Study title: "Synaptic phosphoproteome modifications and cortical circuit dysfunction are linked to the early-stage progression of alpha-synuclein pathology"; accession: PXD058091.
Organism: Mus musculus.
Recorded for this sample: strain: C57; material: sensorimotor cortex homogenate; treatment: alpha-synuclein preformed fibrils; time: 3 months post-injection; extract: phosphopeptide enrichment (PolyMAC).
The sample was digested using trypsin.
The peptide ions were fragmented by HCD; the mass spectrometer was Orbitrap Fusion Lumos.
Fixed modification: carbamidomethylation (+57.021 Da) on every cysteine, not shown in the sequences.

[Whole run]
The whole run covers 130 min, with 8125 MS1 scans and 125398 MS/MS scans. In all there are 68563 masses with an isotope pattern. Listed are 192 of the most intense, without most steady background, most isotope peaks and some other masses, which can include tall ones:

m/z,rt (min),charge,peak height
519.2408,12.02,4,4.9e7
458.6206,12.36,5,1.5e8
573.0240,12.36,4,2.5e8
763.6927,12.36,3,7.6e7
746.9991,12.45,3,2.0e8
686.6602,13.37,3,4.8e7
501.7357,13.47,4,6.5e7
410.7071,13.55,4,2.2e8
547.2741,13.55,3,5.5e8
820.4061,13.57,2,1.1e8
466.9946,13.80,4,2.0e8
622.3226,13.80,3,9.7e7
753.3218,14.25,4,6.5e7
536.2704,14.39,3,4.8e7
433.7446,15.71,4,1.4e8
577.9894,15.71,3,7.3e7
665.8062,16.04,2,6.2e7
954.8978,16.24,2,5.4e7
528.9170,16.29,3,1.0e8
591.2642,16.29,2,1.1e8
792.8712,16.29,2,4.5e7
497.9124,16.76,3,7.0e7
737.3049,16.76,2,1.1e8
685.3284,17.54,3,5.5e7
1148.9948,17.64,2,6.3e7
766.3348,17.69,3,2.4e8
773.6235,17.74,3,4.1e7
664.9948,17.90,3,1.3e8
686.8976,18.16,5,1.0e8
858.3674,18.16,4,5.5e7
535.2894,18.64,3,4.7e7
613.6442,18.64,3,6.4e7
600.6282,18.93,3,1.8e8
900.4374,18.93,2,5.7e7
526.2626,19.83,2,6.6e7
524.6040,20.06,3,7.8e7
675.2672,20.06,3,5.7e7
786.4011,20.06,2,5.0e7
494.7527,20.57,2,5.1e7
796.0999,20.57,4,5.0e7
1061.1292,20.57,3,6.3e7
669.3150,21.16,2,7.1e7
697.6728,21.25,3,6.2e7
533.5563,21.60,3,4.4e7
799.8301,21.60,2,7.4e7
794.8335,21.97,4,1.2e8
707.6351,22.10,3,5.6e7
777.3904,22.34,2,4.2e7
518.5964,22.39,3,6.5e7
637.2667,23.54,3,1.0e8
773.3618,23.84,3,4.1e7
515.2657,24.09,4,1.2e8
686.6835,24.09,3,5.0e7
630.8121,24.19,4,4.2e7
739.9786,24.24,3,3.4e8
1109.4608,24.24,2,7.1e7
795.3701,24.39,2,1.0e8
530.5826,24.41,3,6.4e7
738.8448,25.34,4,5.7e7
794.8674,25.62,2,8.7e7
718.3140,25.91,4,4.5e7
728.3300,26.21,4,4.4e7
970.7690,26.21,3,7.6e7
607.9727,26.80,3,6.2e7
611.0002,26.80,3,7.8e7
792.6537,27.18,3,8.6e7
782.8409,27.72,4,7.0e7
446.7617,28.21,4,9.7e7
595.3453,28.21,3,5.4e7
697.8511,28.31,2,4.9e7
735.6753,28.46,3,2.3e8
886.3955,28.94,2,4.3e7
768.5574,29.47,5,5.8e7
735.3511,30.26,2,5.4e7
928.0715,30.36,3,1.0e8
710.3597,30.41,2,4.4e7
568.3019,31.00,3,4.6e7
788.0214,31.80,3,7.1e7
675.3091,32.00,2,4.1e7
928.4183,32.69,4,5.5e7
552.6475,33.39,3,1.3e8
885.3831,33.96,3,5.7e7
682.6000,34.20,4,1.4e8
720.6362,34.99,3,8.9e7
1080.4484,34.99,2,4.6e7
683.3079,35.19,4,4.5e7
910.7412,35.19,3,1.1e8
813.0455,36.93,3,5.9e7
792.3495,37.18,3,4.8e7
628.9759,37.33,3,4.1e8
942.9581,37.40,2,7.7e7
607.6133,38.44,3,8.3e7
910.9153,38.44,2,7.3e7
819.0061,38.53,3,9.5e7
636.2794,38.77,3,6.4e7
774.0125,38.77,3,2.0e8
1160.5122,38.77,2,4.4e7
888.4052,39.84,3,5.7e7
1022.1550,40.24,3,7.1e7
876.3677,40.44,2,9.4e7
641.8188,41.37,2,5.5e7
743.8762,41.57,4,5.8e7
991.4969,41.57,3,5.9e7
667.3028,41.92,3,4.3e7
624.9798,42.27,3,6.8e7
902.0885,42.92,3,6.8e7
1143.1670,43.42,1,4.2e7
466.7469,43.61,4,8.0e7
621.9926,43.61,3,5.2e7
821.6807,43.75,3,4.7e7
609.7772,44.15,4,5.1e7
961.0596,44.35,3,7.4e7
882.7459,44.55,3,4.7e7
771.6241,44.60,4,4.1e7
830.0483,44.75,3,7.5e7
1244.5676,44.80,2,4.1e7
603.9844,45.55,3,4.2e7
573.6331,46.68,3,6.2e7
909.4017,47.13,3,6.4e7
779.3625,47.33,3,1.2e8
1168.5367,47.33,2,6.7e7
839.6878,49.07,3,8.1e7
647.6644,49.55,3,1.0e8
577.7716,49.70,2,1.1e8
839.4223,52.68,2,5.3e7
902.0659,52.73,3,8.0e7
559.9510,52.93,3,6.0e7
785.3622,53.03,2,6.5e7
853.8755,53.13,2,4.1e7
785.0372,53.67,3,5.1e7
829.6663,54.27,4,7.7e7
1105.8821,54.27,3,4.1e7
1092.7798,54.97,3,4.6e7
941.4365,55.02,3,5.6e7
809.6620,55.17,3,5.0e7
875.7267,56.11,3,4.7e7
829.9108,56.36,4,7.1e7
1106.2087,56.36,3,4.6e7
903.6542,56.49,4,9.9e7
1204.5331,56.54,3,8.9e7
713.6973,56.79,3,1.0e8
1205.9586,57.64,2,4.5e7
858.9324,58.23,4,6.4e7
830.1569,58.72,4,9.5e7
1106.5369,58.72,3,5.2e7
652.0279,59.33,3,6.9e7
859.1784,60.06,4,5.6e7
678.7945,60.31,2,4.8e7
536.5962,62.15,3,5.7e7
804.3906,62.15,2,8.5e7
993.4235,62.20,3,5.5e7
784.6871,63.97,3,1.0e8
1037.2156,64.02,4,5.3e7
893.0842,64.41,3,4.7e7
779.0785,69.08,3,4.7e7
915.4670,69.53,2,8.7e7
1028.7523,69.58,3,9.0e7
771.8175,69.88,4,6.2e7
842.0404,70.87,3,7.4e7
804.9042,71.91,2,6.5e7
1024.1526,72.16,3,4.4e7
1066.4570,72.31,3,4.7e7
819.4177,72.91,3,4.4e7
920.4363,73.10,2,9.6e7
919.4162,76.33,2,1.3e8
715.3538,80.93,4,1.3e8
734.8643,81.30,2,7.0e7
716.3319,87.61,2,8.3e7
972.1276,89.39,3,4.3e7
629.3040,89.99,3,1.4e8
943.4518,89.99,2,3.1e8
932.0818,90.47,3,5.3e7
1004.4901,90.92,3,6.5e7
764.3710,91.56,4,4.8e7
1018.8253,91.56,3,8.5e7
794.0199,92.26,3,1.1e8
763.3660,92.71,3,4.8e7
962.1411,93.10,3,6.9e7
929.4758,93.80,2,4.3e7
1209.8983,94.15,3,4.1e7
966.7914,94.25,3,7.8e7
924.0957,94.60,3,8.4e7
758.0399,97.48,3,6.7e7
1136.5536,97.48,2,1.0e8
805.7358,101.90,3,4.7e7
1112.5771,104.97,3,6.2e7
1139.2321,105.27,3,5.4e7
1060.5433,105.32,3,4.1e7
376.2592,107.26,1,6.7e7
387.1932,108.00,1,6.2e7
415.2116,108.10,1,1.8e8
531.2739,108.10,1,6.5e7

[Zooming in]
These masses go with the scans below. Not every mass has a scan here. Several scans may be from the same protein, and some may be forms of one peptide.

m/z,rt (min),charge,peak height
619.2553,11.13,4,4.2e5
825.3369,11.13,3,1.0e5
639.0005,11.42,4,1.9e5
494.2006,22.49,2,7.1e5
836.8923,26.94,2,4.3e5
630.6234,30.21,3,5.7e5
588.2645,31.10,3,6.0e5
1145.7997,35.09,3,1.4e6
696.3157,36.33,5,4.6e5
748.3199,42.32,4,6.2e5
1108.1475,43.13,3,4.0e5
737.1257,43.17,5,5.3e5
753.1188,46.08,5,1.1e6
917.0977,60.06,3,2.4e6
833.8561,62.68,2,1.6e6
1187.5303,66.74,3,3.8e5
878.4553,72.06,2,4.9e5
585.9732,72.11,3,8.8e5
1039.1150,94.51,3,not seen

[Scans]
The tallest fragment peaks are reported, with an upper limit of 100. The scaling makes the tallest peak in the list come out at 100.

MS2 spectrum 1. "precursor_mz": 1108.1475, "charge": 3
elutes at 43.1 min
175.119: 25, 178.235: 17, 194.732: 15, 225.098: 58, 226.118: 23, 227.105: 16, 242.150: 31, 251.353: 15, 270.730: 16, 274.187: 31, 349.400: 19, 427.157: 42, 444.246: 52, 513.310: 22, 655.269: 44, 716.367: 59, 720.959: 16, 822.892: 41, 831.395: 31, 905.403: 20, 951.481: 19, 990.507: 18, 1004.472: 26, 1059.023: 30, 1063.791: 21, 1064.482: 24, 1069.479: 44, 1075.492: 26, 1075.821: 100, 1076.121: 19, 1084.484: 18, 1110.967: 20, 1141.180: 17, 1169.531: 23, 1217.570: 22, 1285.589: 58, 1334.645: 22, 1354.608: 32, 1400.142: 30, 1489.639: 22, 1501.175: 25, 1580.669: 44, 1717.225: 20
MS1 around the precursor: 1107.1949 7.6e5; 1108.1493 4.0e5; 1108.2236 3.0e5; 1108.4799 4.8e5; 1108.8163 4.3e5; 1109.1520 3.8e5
Candidates: {"HSS(+79.97)DIN(+0.98)HLVTQGRESPEGSYTDDANQEVR": 0.55, "HSSDINHLVTQGRES(+79.97)PEGSYTDDANQEVR selected as M+1": 0.20, "HSSDINHLVT(+79.97)QGRESPEGSYTDDANQEVR selected as M+1": 0.05, "something else": 0.20}
Source protein: Formin-binding protein 1-like (Fnbp1l, Q8K012)
Peak annotations (first sequence): y6 at 716.367, y23-H2O 2+ at 1285.589, b2 at 225.098, y19 2+ at 1069.479, y14 at 1580.669, b15-H3PO4 2+ at 822.892, y2 at 274.187, y7 at 831.395, y25-NH3 2+ at 1400.142, p-H3PO4 3+ at 1075.492, y1 at 175.119, y21 2+ at 1169.531, internal PE at 227.105

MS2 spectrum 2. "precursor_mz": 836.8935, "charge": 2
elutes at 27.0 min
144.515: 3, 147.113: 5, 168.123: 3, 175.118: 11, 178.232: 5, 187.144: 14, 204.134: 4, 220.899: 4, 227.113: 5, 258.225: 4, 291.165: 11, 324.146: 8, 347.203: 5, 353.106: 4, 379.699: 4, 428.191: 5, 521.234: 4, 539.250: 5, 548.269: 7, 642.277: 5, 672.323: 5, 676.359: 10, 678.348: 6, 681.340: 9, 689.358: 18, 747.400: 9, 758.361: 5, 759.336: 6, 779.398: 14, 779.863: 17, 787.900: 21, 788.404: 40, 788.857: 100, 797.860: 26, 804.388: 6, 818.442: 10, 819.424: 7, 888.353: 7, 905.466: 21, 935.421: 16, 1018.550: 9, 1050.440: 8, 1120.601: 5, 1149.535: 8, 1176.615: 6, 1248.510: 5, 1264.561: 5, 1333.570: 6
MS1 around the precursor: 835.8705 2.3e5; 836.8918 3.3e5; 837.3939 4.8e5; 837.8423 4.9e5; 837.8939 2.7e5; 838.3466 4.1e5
Candidates: {"T(+79.97)ISDGTISAAKQESGK": 0.85, "TIS(+79.97)DGTISAAKQESGK": 0.15}
Source protein: Formin-binding protein 1-like (Fnbp1l, Q8K012)
Peak annotations (first sequence): p-H3PO4 2+ M+1 at 788.404, y9 at 905.466, p-H3PO4 2+ at 787.900, y3 at 291.165, y6 at 676.359, y8 at 818.442, y10 at 1018.550, y14-NH3 2+ at 681.340, y7 at 747.400, y5 at 548.269, y12 at 1176.615, y1 at 147.113, y2 at 204.134

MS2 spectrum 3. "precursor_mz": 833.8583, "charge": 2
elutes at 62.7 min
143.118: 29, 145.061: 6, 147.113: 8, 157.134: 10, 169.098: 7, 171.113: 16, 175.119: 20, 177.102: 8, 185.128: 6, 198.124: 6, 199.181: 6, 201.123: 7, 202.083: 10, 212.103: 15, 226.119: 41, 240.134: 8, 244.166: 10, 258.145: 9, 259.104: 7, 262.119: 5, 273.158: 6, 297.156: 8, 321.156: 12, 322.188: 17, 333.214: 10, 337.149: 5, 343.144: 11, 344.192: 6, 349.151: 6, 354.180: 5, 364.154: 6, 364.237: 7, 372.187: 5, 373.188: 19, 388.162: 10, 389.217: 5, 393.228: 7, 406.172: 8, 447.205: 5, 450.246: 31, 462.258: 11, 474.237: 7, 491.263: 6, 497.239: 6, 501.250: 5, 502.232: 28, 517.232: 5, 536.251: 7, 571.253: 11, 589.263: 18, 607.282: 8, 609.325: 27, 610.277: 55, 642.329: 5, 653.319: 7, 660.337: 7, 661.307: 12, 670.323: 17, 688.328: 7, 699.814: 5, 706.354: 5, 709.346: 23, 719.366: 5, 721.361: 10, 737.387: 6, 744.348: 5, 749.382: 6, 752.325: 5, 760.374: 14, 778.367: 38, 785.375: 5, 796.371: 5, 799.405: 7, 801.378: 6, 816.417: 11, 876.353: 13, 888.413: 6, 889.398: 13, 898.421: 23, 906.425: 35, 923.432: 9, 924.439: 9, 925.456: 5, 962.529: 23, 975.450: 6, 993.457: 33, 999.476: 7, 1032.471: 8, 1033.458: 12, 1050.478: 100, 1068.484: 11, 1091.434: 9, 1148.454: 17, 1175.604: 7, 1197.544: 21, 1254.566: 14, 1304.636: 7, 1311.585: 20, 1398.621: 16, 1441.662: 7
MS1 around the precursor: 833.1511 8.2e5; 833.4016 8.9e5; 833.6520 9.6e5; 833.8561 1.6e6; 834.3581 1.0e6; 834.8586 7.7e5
Candidates: {"GLSGGFGSQS(+79.97)VCGAFR": 0.80, "GLSGGFGS(+79.97)QSVCGAFR": 0.15}
Source protein: Keratin, type II cuticular Hb1 (Krt81, Q9ERE2) (or a close relative), a common contaminant
Peak annotations (first sequence): y10-H3PO4 at 1050.478, y5 at 610.277, y7-H3PO4 at 778.367, y8-H3PO4 at 906.425, y9-H3PO4 at 993.457, y4 at 450.246, a2 at 143.118, y6 at 709.346, y11-H3PO4 at 1197.544, y1 at 175.119, y13-H3PO4 at 1311.585, y2 at 322.188, y10 at 1148.454, b2 at 171.113, y14-H3PO4 at 1398.621, y12-H3PO4 at 1254.566, internal VCGA at 388.162, internal SGG at 202.083, y9 at 1091.434, b3 at 258.145, b3-H2O at 240.134, b4-H2O at 297.156, internal LS at 201.123, y3 at 393.228, a5 at 344.192, internal SG at 145.061, internal SGGF at 349.151, b6-H2O at 501.250, y14-H3PO4 2+ at 699.814, internal GGF at 262.119, b5-H2O at 354.180, b5 at 372.187

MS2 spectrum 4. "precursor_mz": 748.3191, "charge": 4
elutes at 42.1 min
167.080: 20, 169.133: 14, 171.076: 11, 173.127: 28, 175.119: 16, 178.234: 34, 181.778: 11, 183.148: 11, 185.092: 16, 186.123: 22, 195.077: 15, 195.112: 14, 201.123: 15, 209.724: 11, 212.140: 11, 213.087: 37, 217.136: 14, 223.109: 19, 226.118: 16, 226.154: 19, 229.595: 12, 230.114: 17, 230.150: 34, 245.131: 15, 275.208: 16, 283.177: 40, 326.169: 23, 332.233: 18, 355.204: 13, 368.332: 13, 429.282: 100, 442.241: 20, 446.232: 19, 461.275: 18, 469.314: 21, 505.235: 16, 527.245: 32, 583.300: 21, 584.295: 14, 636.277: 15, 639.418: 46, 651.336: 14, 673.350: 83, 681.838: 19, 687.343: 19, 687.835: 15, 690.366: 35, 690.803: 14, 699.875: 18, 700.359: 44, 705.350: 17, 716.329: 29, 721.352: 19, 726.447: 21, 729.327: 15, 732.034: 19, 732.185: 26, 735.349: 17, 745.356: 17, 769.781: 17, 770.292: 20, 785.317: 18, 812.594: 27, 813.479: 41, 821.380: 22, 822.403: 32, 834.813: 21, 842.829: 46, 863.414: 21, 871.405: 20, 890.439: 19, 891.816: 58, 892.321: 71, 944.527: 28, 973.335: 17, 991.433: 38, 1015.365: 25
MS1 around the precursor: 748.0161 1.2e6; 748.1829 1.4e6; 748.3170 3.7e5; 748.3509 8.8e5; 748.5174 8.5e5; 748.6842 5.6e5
Candidates: {"GRLDSSEMDHS(+79.97)ENEDYTMSSPLPGKK": 0.65, "GRLDS(+79.97)SEMDHSENEDYTMSSPLPGKK": 0.20, "GRLDSS(+79.97)EMDHSENEDYTMSSPLPGKK": 0.15}
Source protein: Sister chromatid cohesion protein PDS5 homolog B (Pds5b, Q4VA53)
Peak annotations (first sequence): y4 at 429.282, b15 2+ M+1 at 892.321, b15 2+ at 891.816, y6 at 639.418, b15-H3PO4 2+ at 842.829, y8 at 813.479, internal PGK at 283.177, b9 at 991.433, y9 at 944.527, b17-NH3 2+ at 1015.365, y7 at 726.447, b4 at 442.241, y3 at 332.233, b14-H3PO4 2+ at 785.317, b7 at 745.356, b16 2+ at 973.335, b13 2+ at 769.781, y2 at 275.208

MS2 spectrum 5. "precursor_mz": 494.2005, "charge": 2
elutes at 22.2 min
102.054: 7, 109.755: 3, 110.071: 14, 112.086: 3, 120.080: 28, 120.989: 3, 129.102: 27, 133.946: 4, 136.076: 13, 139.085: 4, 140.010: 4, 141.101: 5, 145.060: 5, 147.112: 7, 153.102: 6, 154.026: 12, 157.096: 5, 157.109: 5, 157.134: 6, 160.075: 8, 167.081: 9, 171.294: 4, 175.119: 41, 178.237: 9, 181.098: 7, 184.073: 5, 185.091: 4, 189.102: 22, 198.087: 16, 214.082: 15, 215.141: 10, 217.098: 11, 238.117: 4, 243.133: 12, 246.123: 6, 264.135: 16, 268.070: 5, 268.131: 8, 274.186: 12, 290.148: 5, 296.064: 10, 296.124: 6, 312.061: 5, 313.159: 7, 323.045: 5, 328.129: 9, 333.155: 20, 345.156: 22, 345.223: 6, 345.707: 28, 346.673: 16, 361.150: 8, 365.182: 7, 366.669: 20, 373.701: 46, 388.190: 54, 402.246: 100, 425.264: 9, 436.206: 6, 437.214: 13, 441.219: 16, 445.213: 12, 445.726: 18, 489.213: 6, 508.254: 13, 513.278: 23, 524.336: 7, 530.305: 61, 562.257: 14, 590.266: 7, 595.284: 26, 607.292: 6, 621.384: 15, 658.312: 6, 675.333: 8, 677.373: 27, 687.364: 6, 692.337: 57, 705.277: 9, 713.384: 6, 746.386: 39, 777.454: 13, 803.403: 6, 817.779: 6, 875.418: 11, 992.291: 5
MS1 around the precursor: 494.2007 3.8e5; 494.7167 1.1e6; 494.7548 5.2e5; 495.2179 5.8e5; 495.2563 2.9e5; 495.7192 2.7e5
Candidates: {"GGT(+79.97)PSAFDR": 0.99}
Source protein: ATP-dependent 6-phosphofructokinase, muscle type (Pfkm, P47857) (or a close relative)
Peak annotations: y6 at 692.337, y7-H3PO4 2+ at 388.190, y1 at 175.119, imm. F at 120.080, y5 at 595.284, y6 2+ at 346.673, b3-H3PO4 at 198.087, y3 at 437.214, y4 at 508.254, p-H3PO4 2+ at 445.213, b3 at 296.064, a3 at 268.070, y1-H2O at 157.109, y2 at 290.148, imm. R-NH3 at 112.086

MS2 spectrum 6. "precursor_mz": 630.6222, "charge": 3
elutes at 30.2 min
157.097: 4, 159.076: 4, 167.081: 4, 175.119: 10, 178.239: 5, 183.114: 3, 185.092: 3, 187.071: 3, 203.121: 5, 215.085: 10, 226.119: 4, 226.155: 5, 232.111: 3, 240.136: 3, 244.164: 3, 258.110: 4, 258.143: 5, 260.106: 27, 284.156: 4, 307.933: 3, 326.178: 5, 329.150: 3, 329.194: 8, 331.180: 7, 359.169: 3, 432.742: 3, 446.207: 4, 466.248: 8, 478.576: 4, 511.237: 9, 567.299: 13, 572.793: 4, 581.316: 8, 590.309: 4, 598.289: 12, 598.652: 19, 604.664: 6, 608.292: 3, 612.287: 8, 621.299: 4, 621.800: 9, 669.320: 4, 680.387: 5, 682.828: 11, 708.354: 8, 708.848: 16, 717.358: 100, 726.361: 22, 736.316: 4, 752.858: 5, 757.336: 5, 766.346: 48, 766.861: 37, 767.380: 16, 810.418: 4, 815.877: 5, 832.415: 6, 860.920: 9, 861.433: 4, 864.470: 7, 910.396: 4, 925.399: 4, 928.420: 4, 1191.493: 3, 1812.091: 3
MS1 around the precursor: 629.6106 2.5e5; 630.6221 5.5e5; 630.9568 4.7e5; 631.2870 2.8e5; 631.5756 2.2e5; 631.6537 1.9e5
Candidates: {"AGMVPSRS(+79.97)CPSITHGPR": 0.80, "AGMVPS(+79.97)RSCPSITHGPR": 0.20}
Source protein: FERM domain-containing protein 5 (Frmd5, Q6P5H6)
Peak annotations (first sequence): y13-H3PO4 2+ at 717.358, y13 2+ at 766.346, b3 at 260.106, y5 at 567.299, y1 at 175.119, y16-H3PO4 2+ at 860.920, y4 at 466.248, y3 at 329.194, a4 at 331.180, y8 at 864.470, y15-H3PO4 2+ at 832.415, y6 at 680.387, y13-H2O 2+ at 757.336, y14 2+ at 815.877, internal PS-CO at 157.097, y5 2+ at 284.156, b9-H3PO4 at 928.420, internal PS-H2O at 167.081, y10 at 1191.493, y8 2+ at 432.742, a3 at 232.111, internal PS at 185.092, b4 at 359.169

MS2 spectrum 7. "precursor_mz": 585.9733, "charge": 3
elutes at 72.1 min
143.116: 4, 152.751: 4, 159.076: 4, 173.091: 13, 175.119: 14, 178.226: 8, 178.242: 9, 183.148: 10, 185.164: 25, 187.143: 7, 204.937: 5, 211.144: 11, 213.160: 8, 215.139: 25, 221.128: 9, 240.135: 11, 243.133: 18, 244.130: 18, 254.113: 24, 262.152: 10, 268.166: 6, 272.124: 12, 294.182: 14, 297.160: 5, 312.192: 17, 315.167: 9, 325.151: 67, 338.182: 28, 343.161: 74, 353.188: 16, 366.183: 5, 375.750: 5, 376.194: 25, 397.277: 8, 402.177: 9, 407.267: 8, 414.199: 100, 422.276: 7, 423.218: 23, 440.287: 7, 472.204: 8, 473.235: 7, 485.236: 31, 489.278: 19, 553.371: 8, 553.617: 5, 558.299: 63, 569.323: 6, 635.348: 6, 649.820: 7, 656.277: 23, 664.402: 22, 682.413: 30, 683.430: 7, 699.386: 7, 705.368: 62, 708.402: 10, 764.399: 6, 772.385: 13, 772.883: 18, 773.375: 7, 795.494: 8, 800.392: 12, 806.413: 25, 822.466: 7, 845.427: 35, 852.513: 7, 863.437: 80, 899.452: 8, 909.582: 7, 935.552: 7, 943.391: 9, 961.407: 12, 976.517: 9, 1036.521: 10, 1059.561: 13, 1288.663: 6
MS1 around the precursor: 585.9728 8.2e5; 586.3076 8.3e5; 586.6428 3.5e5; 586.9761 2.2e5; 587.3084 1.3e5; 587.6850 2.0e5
Candidates: {"LEKPLTIGTFS(+79.97)LNSR": 0.99}
Source protein: Copine-5 (Cpne5, Q8JZW4)
Peak annotations: y8-H3PO4 at 863.437, y5-H3PO4 at 558.299, y6-H3PO4 at 705.368, b6 at 682.413, y3 at 376.194, y7-H3PO4 at 806.413, a2 at 215.139, y5 at 656.277, b6-H2O at 664.402, y4 at 489.278, b2 at 243.133, internal PLT at 312.192, y6-H3PO4 2+ at 353.188, y1 at 175.119, internal PLT-H2O at 294.182, y8 at 961.407, y13-H3PO4 2+ at 708.402, y2 at 262.152, y6 2+ at 402.177, internal LNS at 315.167, y9-H3PO4 at 976.517, y8-H2O at 943.391, y8-H2O 2+ at 472.204, b7 at 795.494, b8 at 852.513, internal KPLT at 440.287, b9-H2O at 935.552

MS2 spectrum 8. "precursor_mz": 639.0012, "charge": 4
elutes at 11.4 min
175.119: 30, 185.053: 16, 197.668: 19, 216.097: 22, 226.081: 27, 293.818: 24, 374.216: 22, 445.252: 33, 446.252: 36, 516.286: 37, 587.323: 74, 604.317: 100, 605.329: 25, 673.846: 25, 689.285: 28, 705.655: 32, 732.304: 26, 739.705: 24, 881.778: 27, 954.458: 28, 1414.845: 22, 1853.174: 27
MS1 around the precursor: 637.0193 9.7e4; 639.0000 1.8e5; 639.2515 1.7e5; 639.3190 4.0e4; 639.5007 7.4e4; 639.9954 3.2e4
Candidates: {"NEEDEGHS(+79.97)NSS(+79.97)PRHTEAAAAQR": 0.55, "NEEDEGHSNS(+79.97)S(+79.97)PRHTEAAAAQR": 0.30, "something else": 0.15}
Source protein: Heterogeneous nuclear ribonucleoprotein D0 (Hnrnpd, Q60668)
Peak annotations (first sequence): y11 2+ at 604.317, y6 at 587.323, y5 at 516.286, y4 at 445.252, y1 at 175.119, y9 at 954.458, y18 3+ at 689.285, b2-H2O at 226.081, y3 at 374.216, a2 at 216.097

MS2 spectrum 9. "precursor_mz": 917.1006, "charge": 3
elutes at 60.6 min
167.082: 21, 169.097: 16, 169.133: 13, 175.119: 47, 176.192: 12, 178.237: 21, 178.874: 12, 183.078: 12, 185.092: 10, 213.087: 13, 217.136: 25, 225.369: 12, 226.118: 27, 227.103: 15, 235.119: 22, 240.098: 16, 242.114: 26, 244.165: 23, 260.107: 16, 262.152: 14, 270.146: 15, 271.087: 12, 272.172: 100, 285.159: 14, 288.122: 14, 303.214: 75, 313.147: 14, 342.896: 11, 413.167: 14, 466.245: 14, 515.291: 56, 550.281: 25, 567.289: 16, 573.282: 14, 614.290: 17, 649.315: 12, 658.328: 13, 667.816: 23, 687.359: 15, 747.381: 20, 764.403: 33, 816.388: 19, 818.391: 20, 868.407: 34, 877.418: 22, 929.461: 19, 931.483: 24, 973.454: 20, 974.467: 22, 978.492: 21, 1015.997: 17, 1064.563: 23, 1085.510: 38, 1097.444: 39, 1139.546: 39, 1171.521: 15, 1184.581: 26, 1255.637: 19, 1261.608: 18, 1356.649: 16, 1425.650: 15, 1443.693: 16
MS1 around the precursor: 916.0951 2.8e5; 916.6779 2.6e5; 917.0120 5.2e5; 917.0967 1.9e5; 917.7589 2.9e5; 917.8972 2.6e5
Candidates: {"EPPEIHRAGMVPSRSCPS(+79.97)ITHGPR selected as M+1": 0.25, "EPPEIHRAGMVPS(+79.97)RSCPSITHGPR selected as M+1": 0.15, "EPPEIHRAGMVPSRS(+79.97)CPSITHGPR selected as M+1": 0.15, "EPPEIHRAGMVPSRSCPSIT(+79.97)HGPR selected as M+1": 0.05, "something else": 0.40}
Source protein: FERM domain-containing protein 5 (Frmd5, Q6P5H6), if the peptide is right
Peak annotations (first sequence): y2 at 272.172, y1 at 175.119, y20-H2O 2+ at 1139.546, y5-NH3 at 550.281, y22 2+ at 1261.608, y5 at 567.289, internal AGM at 260.107, b2 at 227.103, y4 at 466.245, b12-NH3 2+ at 649.315

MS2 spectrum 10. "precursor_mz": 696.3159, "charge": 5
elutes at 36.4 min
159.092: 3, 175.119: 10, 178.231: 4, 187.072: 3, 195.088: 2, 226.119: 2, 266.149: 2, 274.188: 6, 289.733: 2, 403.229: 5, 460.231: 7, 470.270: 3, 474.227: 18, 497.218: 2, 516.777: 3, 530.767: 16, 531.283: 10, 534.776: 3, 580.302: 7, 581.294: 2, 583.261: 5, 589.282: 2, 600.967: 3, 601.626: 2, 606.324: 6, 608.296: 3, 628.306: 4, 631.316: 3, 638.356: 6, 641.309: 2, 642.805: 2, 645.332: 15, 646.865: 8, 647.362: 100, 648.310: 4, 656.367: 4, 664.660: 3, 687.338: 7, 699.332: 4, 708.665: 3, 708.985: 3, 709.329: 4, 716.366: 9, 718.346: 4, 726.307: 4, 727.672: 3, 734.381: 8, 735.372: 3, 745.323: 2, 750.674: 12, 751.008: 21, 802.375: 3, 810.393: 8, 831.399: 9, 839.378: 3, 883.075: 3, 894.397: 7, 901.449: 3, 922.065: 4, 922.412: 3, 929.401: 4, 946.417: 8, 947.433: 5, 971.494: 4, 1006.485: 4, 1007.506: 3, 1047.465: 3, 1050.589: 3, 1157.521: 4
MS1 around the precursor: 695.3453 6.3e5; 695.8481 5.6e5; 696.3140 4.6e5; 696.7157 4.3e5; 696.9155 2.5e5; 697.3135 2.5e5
Candidates: {"RHSSDINHLVTQGRES(+79.97)PEGSYTDDANQEVR": 0.70, "RHSSDINHLVTQGRESPEGS(+79.97)YTDDANQEVR": 0.15, "RHSSDINHLVT(+79.97)QGRESPEGSYTDDANQEVR": 0.05}
Source protein: Formin-binding protein 1-like (Fnbp1l, Q8K012)
Peak annotations (first sequence): b8 2+ at 474.227, b9 2+ at 530.767, y5 at 645.332, y4 at 531.283, y1 at 175.119, y6 at 716.366, y7 at 831.399, b7 at 810.393, y8 at 946.417, b10 2+ at 580.302, y2 at 274.188, b8 at 947.433, b5 at 583.261, y3 at 403.229, y5-NH3 at 628.306, y6-NH3 at 699.332, y8-NH3 at 929.401, b19 3+ at 727.672, y9 at 1047.465, b18 3+ at 708.665, y4 2+ at 266.149, b5 3+ at 195.088

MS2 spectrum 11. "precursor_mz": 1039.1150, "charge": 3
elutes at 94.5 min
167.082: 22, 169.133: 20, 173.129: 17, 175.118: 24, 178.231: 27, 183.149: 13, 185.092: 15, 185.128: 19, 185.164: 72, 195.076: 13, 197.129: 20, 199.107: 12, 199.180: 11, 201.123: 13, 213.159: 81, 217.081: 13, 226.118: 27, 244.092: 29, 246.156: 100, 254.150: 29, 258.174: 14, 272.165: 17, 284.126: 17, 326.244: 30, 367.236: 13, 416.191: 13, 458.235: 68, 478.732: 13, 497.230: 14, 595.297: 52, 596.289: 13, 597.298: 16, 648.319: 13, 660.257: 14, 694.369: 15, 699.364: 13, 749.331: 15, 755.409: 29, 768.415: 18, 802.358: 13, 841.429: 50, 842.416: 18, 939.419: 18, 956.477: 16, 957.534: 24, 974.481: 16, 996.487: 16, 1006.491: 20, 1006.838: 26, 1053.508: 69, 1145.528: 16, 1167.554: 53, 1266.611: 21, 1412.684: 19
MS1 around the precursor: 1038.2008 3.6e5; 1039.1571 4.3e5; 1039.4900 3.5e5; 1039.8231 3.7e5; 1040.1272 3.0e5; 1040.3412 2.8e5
Candidates: unidentified

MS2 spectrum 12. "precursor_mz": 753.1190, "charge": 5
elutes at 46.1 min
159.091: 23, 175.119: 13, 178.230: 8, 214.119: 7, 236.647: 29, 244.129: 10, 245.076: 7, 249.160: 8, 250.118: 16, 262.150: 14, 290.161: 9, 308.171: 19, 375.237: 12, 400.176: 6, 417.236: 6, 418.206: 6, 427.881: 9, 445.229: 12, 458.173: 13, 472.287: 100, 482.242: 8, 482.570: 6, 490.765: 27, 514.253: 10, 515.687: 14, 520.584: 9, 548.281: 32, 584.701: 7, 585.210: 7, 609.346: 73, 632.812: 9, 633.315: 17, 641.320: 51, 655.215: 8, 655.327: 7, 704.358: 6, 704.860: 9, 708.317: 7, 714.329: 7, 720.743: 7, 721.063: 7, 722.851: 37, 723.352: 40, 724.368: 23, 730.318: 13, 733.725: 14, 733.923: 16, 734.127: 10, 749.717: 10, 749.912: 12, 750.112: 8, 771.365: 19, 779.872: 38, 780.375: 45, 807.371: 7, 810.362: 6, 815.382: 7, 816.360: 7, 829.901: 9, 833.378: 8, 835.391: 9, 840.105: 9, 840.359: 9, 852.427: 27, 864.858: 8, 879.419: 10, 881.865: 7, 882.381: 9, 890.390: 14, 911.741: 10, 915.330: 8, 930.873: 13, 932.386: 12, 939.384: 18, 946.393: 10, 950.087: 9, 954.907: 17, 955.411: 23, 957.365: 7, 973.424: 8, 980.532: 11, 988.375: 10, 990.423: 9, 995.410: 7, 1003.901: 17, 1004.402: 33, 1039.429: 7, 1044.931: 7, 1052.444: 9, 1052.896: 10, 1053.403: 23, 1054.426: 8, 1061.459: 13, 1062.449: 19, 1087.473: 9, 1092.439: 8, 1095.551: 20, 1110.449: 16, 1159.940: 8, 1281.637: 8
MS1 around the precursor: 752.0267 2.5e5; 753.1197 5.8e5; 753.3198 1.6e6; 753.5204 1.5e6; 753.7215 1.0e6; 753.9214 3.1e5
Candidates: {"IGHHSTS(+79.97)DDSS(+79.97)AYRSVDEVNYWDKQDHPISR": 0.15, "IGHHSTS(+79.97)DDS(+79.97)SAYRSVDEVNYWDKQDHPISR": 0.15, "IGHHSTS(+79.97)DDSSAYRS(+79.97)VDEVNYWDKQDHPISR": 0.15, "IGHHS(+79.97)TSDDSS(+79.97)AYRSVDEVNYWDKQDHPISR": 0.05, "something else": 0.50}
Source protein: 2-oxoisovalerate dehydrogenase subunit alpha, mitochondrial (Bckdha, P50136), if the peptide is right
Peak annotations (first sequence): y4 at 472.287, y5 at 609.346, y10 2+ at 641.320, y12 2+ M+1 at 780.375, y11 2+ M+1 at 723.352, y12 2+ at 779.872, y11 2+ at 722.851, b18-H3PO4 2+ M+1 at 1004.402, y9 2+ at 548.281, y4 2+ at 236.647, y8 2+ at 490.765, y7 at 852.427, imm. W at 159.091, b18 2+ M+1 at 1053.403, y6 at 724.368, y9 at 1095.551, y12-NH3 2+ at 771.365, b3 at 308.171, b17-H3PO4 2+ at 939.384, b18-H3PO4 2+ at 1003.901, b6 at 633.315, b20-H3PO4 2+ at 1110.449, y2 at 262.150, b9 2+ at 515.687, y1 at 175.119, b8 2+ at 458.173, b4 at 445.229, b9-H3PO4 at 932.386, p-NH3 5+ M+1 at 749.912, y3 at 375.237, y8 at 980.532, b17 2+ at 988.375, internal DK at 244.129, p-NH3 5+ at 749.717, b5-H2O at 514.253, b18 2+ at 1052.896, y10-NH3 2+ at 632.812, y10 3+ at 427.881, y21 3+ at 882.381, b3-H2O at 290.161, y7-NH3 at 835.391, b8 at 915.330, p-NH3 5+ M+2 at 750.112, y10 at 1281.637, y11 3+ at 482.242, b16-H3PO4 2+ at 881.865, internal VN at 214.119, y11-NH3 2+ at 714.329, internal DE at 245.076, a4 at 417.236, y7-NH3 2+ at 418.206

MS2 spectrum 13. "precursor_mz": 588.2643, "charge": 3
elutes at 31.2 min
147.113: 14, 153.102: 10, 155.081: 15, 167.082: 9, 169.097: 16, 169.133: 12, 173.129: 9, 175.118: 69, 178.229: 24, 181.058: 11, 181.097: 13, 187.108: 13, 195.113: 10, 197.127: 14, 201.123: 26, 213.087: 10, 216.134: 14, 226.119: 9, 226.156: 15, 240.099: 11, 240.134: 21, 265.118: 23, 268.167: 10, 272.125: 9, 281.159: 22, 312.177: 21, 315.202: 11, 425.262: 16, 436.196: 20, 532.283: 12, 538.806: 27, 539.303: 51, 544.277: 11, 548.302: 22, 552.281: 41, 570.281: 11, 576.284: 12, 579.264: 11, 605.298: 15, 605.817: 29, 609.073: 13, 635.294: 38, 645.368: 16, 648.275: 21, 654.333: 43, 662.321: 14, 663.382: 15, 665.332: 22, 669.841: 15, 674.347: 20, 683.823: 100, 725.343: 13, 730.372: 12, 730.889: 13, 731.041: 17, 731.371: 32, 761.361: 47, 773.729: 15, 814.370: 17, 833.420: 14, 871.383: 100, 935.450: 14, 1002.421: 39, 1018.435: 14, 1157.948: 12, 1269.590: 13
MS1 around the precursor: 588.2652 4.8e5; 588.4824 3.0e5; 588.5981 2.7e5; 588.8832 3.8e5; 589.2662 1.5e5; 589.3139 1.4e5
Candidates: {"KST(+79.97)PPGLMGCDNIHR": 0.95}
Source protein: Rho GTPase activating protein 32 (Arhgap32, S4R2G6)
Peak annotations: y12 2+ at 683.823, y7 at 871.383, y1 at 175.118, y4 at 539.303, b7 at 761.361, y5 at 654.333, y8 at 1002.421, y11 2+ at 635.294, y2 at 312.177, b6 at 648.275, y7 2+ at 436.196, y6 at 814.370, y3 at 425.262, b7-H3PO4 at 663.382, internal PG at 155.081, b2 at 216.134, y11 at 1269.590, y13-H3PO4 2+ at 725.343, internal PP at 195.113, internal PGL at 268.167

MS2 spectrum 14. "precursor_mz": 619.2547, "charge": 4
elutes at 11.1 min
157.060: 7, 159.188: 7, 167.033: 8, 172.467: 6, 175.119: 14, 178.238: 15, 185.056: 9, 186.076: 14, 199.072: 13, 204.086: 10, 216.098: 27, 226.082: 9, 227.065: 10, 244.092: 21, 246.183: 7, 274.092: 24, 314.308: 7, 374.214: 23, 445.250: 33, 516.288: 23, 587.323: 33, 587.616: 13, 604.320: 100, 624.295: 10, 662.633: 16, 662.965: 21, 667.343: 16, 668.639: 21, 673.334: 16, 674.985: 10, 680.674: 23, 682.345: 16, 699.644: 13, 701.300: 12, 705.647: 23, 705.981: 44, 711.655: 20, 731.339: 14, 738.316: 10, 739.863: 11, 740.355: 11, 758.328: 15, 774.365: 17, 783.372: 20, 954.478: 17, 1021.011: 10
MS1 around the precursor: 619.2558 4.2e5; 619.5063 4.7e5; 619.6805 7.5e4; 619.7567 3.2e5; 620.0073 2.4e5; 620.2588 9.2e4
Candidates: {"NEEDEGHSN(+0.98)S(+79.97)SPRHTEAAAAQR": 0.90}
Source protein: Heterogeneous nuclear ribonucleoprotein D0 (Hnrnpd, Q60668)
Peak annotations: y11 2+ at 604.320, y4 at 445.250, y6 at 587.323, a2 at 216.098, y3 at 374.214, y5 at 516.288, b2 at 244.092, y15-H3PO4 2+ at 783.372, y9 at 954.478, y13-H3PO4 2+ at 682.345, y1 at 175.119, y13 2+ at 731.339, y19 3+ at 701.300, y14-H3PO4 2+ at 739.863, b2-NH3 at 227.065, b2-H2O at 226.082

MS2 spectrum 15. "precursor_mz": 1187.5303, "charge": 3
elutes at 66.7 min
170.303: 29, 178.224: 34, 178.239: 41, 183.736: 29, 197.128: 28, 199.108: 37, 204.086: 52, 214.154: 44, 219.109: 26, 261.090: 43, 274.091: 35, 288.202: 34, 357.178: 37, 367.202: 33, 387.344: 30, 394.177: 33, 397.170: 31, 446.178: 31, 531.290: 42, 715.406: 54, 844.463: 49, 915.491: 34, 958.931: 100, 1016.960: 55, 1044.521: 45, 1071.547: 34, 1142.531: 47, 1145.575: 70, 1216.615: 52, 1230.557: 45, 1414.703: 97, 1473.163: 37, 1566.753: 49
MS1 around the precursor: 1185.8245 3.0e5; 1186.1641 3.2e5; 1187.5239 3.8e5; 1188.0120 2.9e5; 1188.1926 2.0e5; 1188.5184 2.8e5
Candidates: {"QIN(+0.98)GAT(+79.97)CSIEEEKESEASTPTATEAEALGGELR selected as M+1": 0.80, "something else": 0.20}
Source protein: FERM domain-containing protein 5 (Frmd5, Q6P5H6), if the peptide is right
Peak annotations: y14 at 1414.703, y11 at 1145.575, y7 at 715.406, y12 at 1216.615, y8 at 844.463, y10 at 1044.521, a2 at 214.154, y5 at 531.290, internal TP at 199.108, b3 at 357.178, y9 at 915.491, y2 at 288.202, b4-NH3 at 397.170

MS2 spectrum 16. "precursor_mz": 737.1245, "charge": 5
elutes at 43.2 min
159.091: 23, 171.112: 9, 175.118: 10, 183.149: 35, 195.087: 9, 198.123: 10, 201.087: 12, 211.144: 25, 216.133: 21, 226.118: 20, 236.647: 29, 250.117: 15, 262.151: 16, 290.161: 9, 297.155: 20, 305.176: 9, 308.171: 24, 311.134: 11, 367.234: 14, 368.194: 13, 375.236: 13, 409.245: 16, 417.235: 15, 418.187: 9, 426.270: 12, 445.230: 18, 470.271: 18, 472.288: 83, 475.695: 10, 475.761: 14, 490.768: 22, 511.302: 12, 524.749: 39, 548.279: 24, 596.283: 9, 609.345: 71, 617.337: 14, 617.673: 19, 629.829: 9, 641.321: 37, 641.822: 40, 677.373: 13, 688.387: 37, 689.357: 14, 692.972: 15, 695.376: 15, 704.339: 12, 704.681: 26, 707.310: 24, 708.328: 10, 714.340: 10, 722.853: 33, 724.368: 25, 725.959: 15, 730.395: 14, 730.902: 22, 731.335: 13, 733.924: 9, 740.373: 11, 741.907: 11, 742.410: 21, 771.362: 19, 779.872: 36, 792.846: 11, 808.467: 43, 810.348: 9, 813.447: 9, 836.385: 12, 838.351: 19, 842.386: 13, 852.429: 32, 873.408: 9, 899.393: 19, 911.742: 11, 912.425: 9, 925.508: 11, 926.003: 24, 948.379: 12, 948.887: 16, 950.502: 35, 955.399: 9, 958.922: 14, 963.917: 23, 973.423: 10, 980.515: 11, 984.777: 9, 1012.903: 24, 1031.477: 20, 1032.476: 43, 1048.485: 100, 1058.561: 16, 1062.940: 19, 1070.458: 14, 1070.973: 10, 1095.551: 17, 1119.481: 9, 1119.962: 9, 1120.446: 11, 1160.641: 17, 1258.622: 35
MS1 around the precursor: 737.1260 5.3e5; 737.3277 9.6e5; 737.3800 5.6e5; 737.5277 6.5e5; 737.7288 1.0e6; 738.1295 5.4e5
Candidates: {"IGHHSTSDDS(+79.97)SAYRSVDEVNYWDKQDHPISR": 0.30, "IGHHSTSDDSSAYRS(+79.97)VDEVNYWDKQDHPISR": 0.25, "IGHHSTSDDSS(+79.97)AYRSVDEVNYWDKQDHPISR": 0.25, "IGHHSTS(+79.97)DDSSAYRSVDEVNYWDKQDHPISR": 0.10}
Source protein: 2-oxoisovalerate dehydrogenase subunit alpha, mitochondrial (Bckdha, P50136)
Peak annotations (first sequence): y4 at 472.288, y5 at 609.345, y10 2+ M+1 at 641.822, y10 2+ at 641.321, y12 2+ at 779.872, y11 2+ at 722.853, y7 at 852.429, y4 2+ at 236.647, y6 at 724.368, b3 at 308.171, y9 2+ at 548.279, b18 2+ at 1012.903, b18-H3PO4 2+ at 963.917, imm. W at 159.091, y8 2+ at 490.768, y12-NH3 2+ at 771.362, b17-H3PO4 2+ at 899.393, b4 at 445.230, y9 at 1095.551, b17 2+ M+1 at 948.887, y2 at 262.151, a4 at 417.235, b20-H3PO4 2+ at 1070.458, y3 at 375.236, b17 2+ at 948.379, y8 at 980.515, y1 at 175.118, y11-NH3 2+ at 714.340, b9 2+ at 475.695, b8 2+ at 418.187, b3-H2O at 290.161, y14 3+ at 596.283, b2 at 171.112, y5 2+ at 305.176

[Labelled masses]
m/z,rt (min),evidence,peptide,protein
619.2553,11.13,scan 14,NEEDEGHSN(+0.98)S(+79.97)SPRHTEAAAAQR,Hnrnpd
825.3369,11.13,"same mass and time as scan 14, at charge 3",NEEDEGHSN(+0.98)S(+79.97)SPRHTEAAAAQR,Hnrnpd
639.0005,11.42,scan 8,NEEDEGHS(+79.97)NSS(+79.97)PRHTEAAAAQR (site uncertain),Hnrnpd
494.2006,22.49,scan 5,GGT(+79.97)PSAFDR,Pfkm (or a close relative)
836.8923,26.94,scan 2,T(+79.97)ISDGTISAAKQESGK (site uncertain),Fnbp1l
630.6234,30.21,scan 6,AGMVPSRS(+79.97)CPSITHGPR (site uncertain),Frmd5
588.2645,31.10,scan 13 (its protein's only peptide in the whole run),KST(+79.97)PPGLMGCDNIHR,Arhgap32 (rests on one peptide)
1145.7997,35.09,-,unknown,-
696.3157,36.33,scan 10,RHSSDINHLVTQGRES(+79.97)PEGSYTDDANQEVR (site uncertain),Fnbp1l
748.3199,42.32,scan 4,GRLDSSEMDHS(+79.97)ENEDYTMSSPLPGKK (site uncertain),Pds5b
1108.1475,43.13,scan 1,HSS(+79.97)DIN(+0.98)HLVTQGRESPEGSYTDDANQEVR (modification uncertain),Fnbp1l
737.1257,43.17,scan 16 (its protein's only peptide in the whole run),IGHHSTSDDS(+79.97)SAYRSVDEVNYWDKQDHPISR (site uncertain),Bckdha (rests on one peptide)
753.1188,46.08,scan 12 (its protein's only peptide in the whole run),IGHHSTS(+79.97)DDSS(+79.97)AYRSVDEVNYWDKQDHPISR (only a guess),"Bckdha, if the peptide is right (rests on one peptide)"
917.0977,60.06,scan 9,EPPEIHRAGMVPSRSCPS(+79.97)ITHGPR selected as M+1 (only a guess),"Frmd5, if the peptide is right"
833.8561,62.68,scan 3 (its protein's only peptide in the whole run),GLSGGFGSQS(+79.97)VCGAFR (site uncertain),"Krt81 (or a close relative), a contaminant (rests on one peptide)"
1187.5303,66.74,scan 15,QIN(+0.98)GAT(+79.97)CSIEEEKESEASTPTATEAEALGGELR selected as M+1 (uncertain),"Frmd5, if the peptide is right"
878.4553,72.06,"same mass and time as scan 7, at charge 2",LEKPLTIGTFS(+79.97)LNSR,Cpne5
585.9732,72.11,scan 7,LEKPLTIGTFS(+79.97)LNSR,Cpne5
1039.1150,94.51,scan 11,unknown,-

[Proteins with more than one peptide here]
- Scans 1, 2 and 10: 3 peptides of Formin-binding protein 1-like (Fnbp1l, Q8K012). These scans cover residues 293-308 and 486-515 of its 605 residues.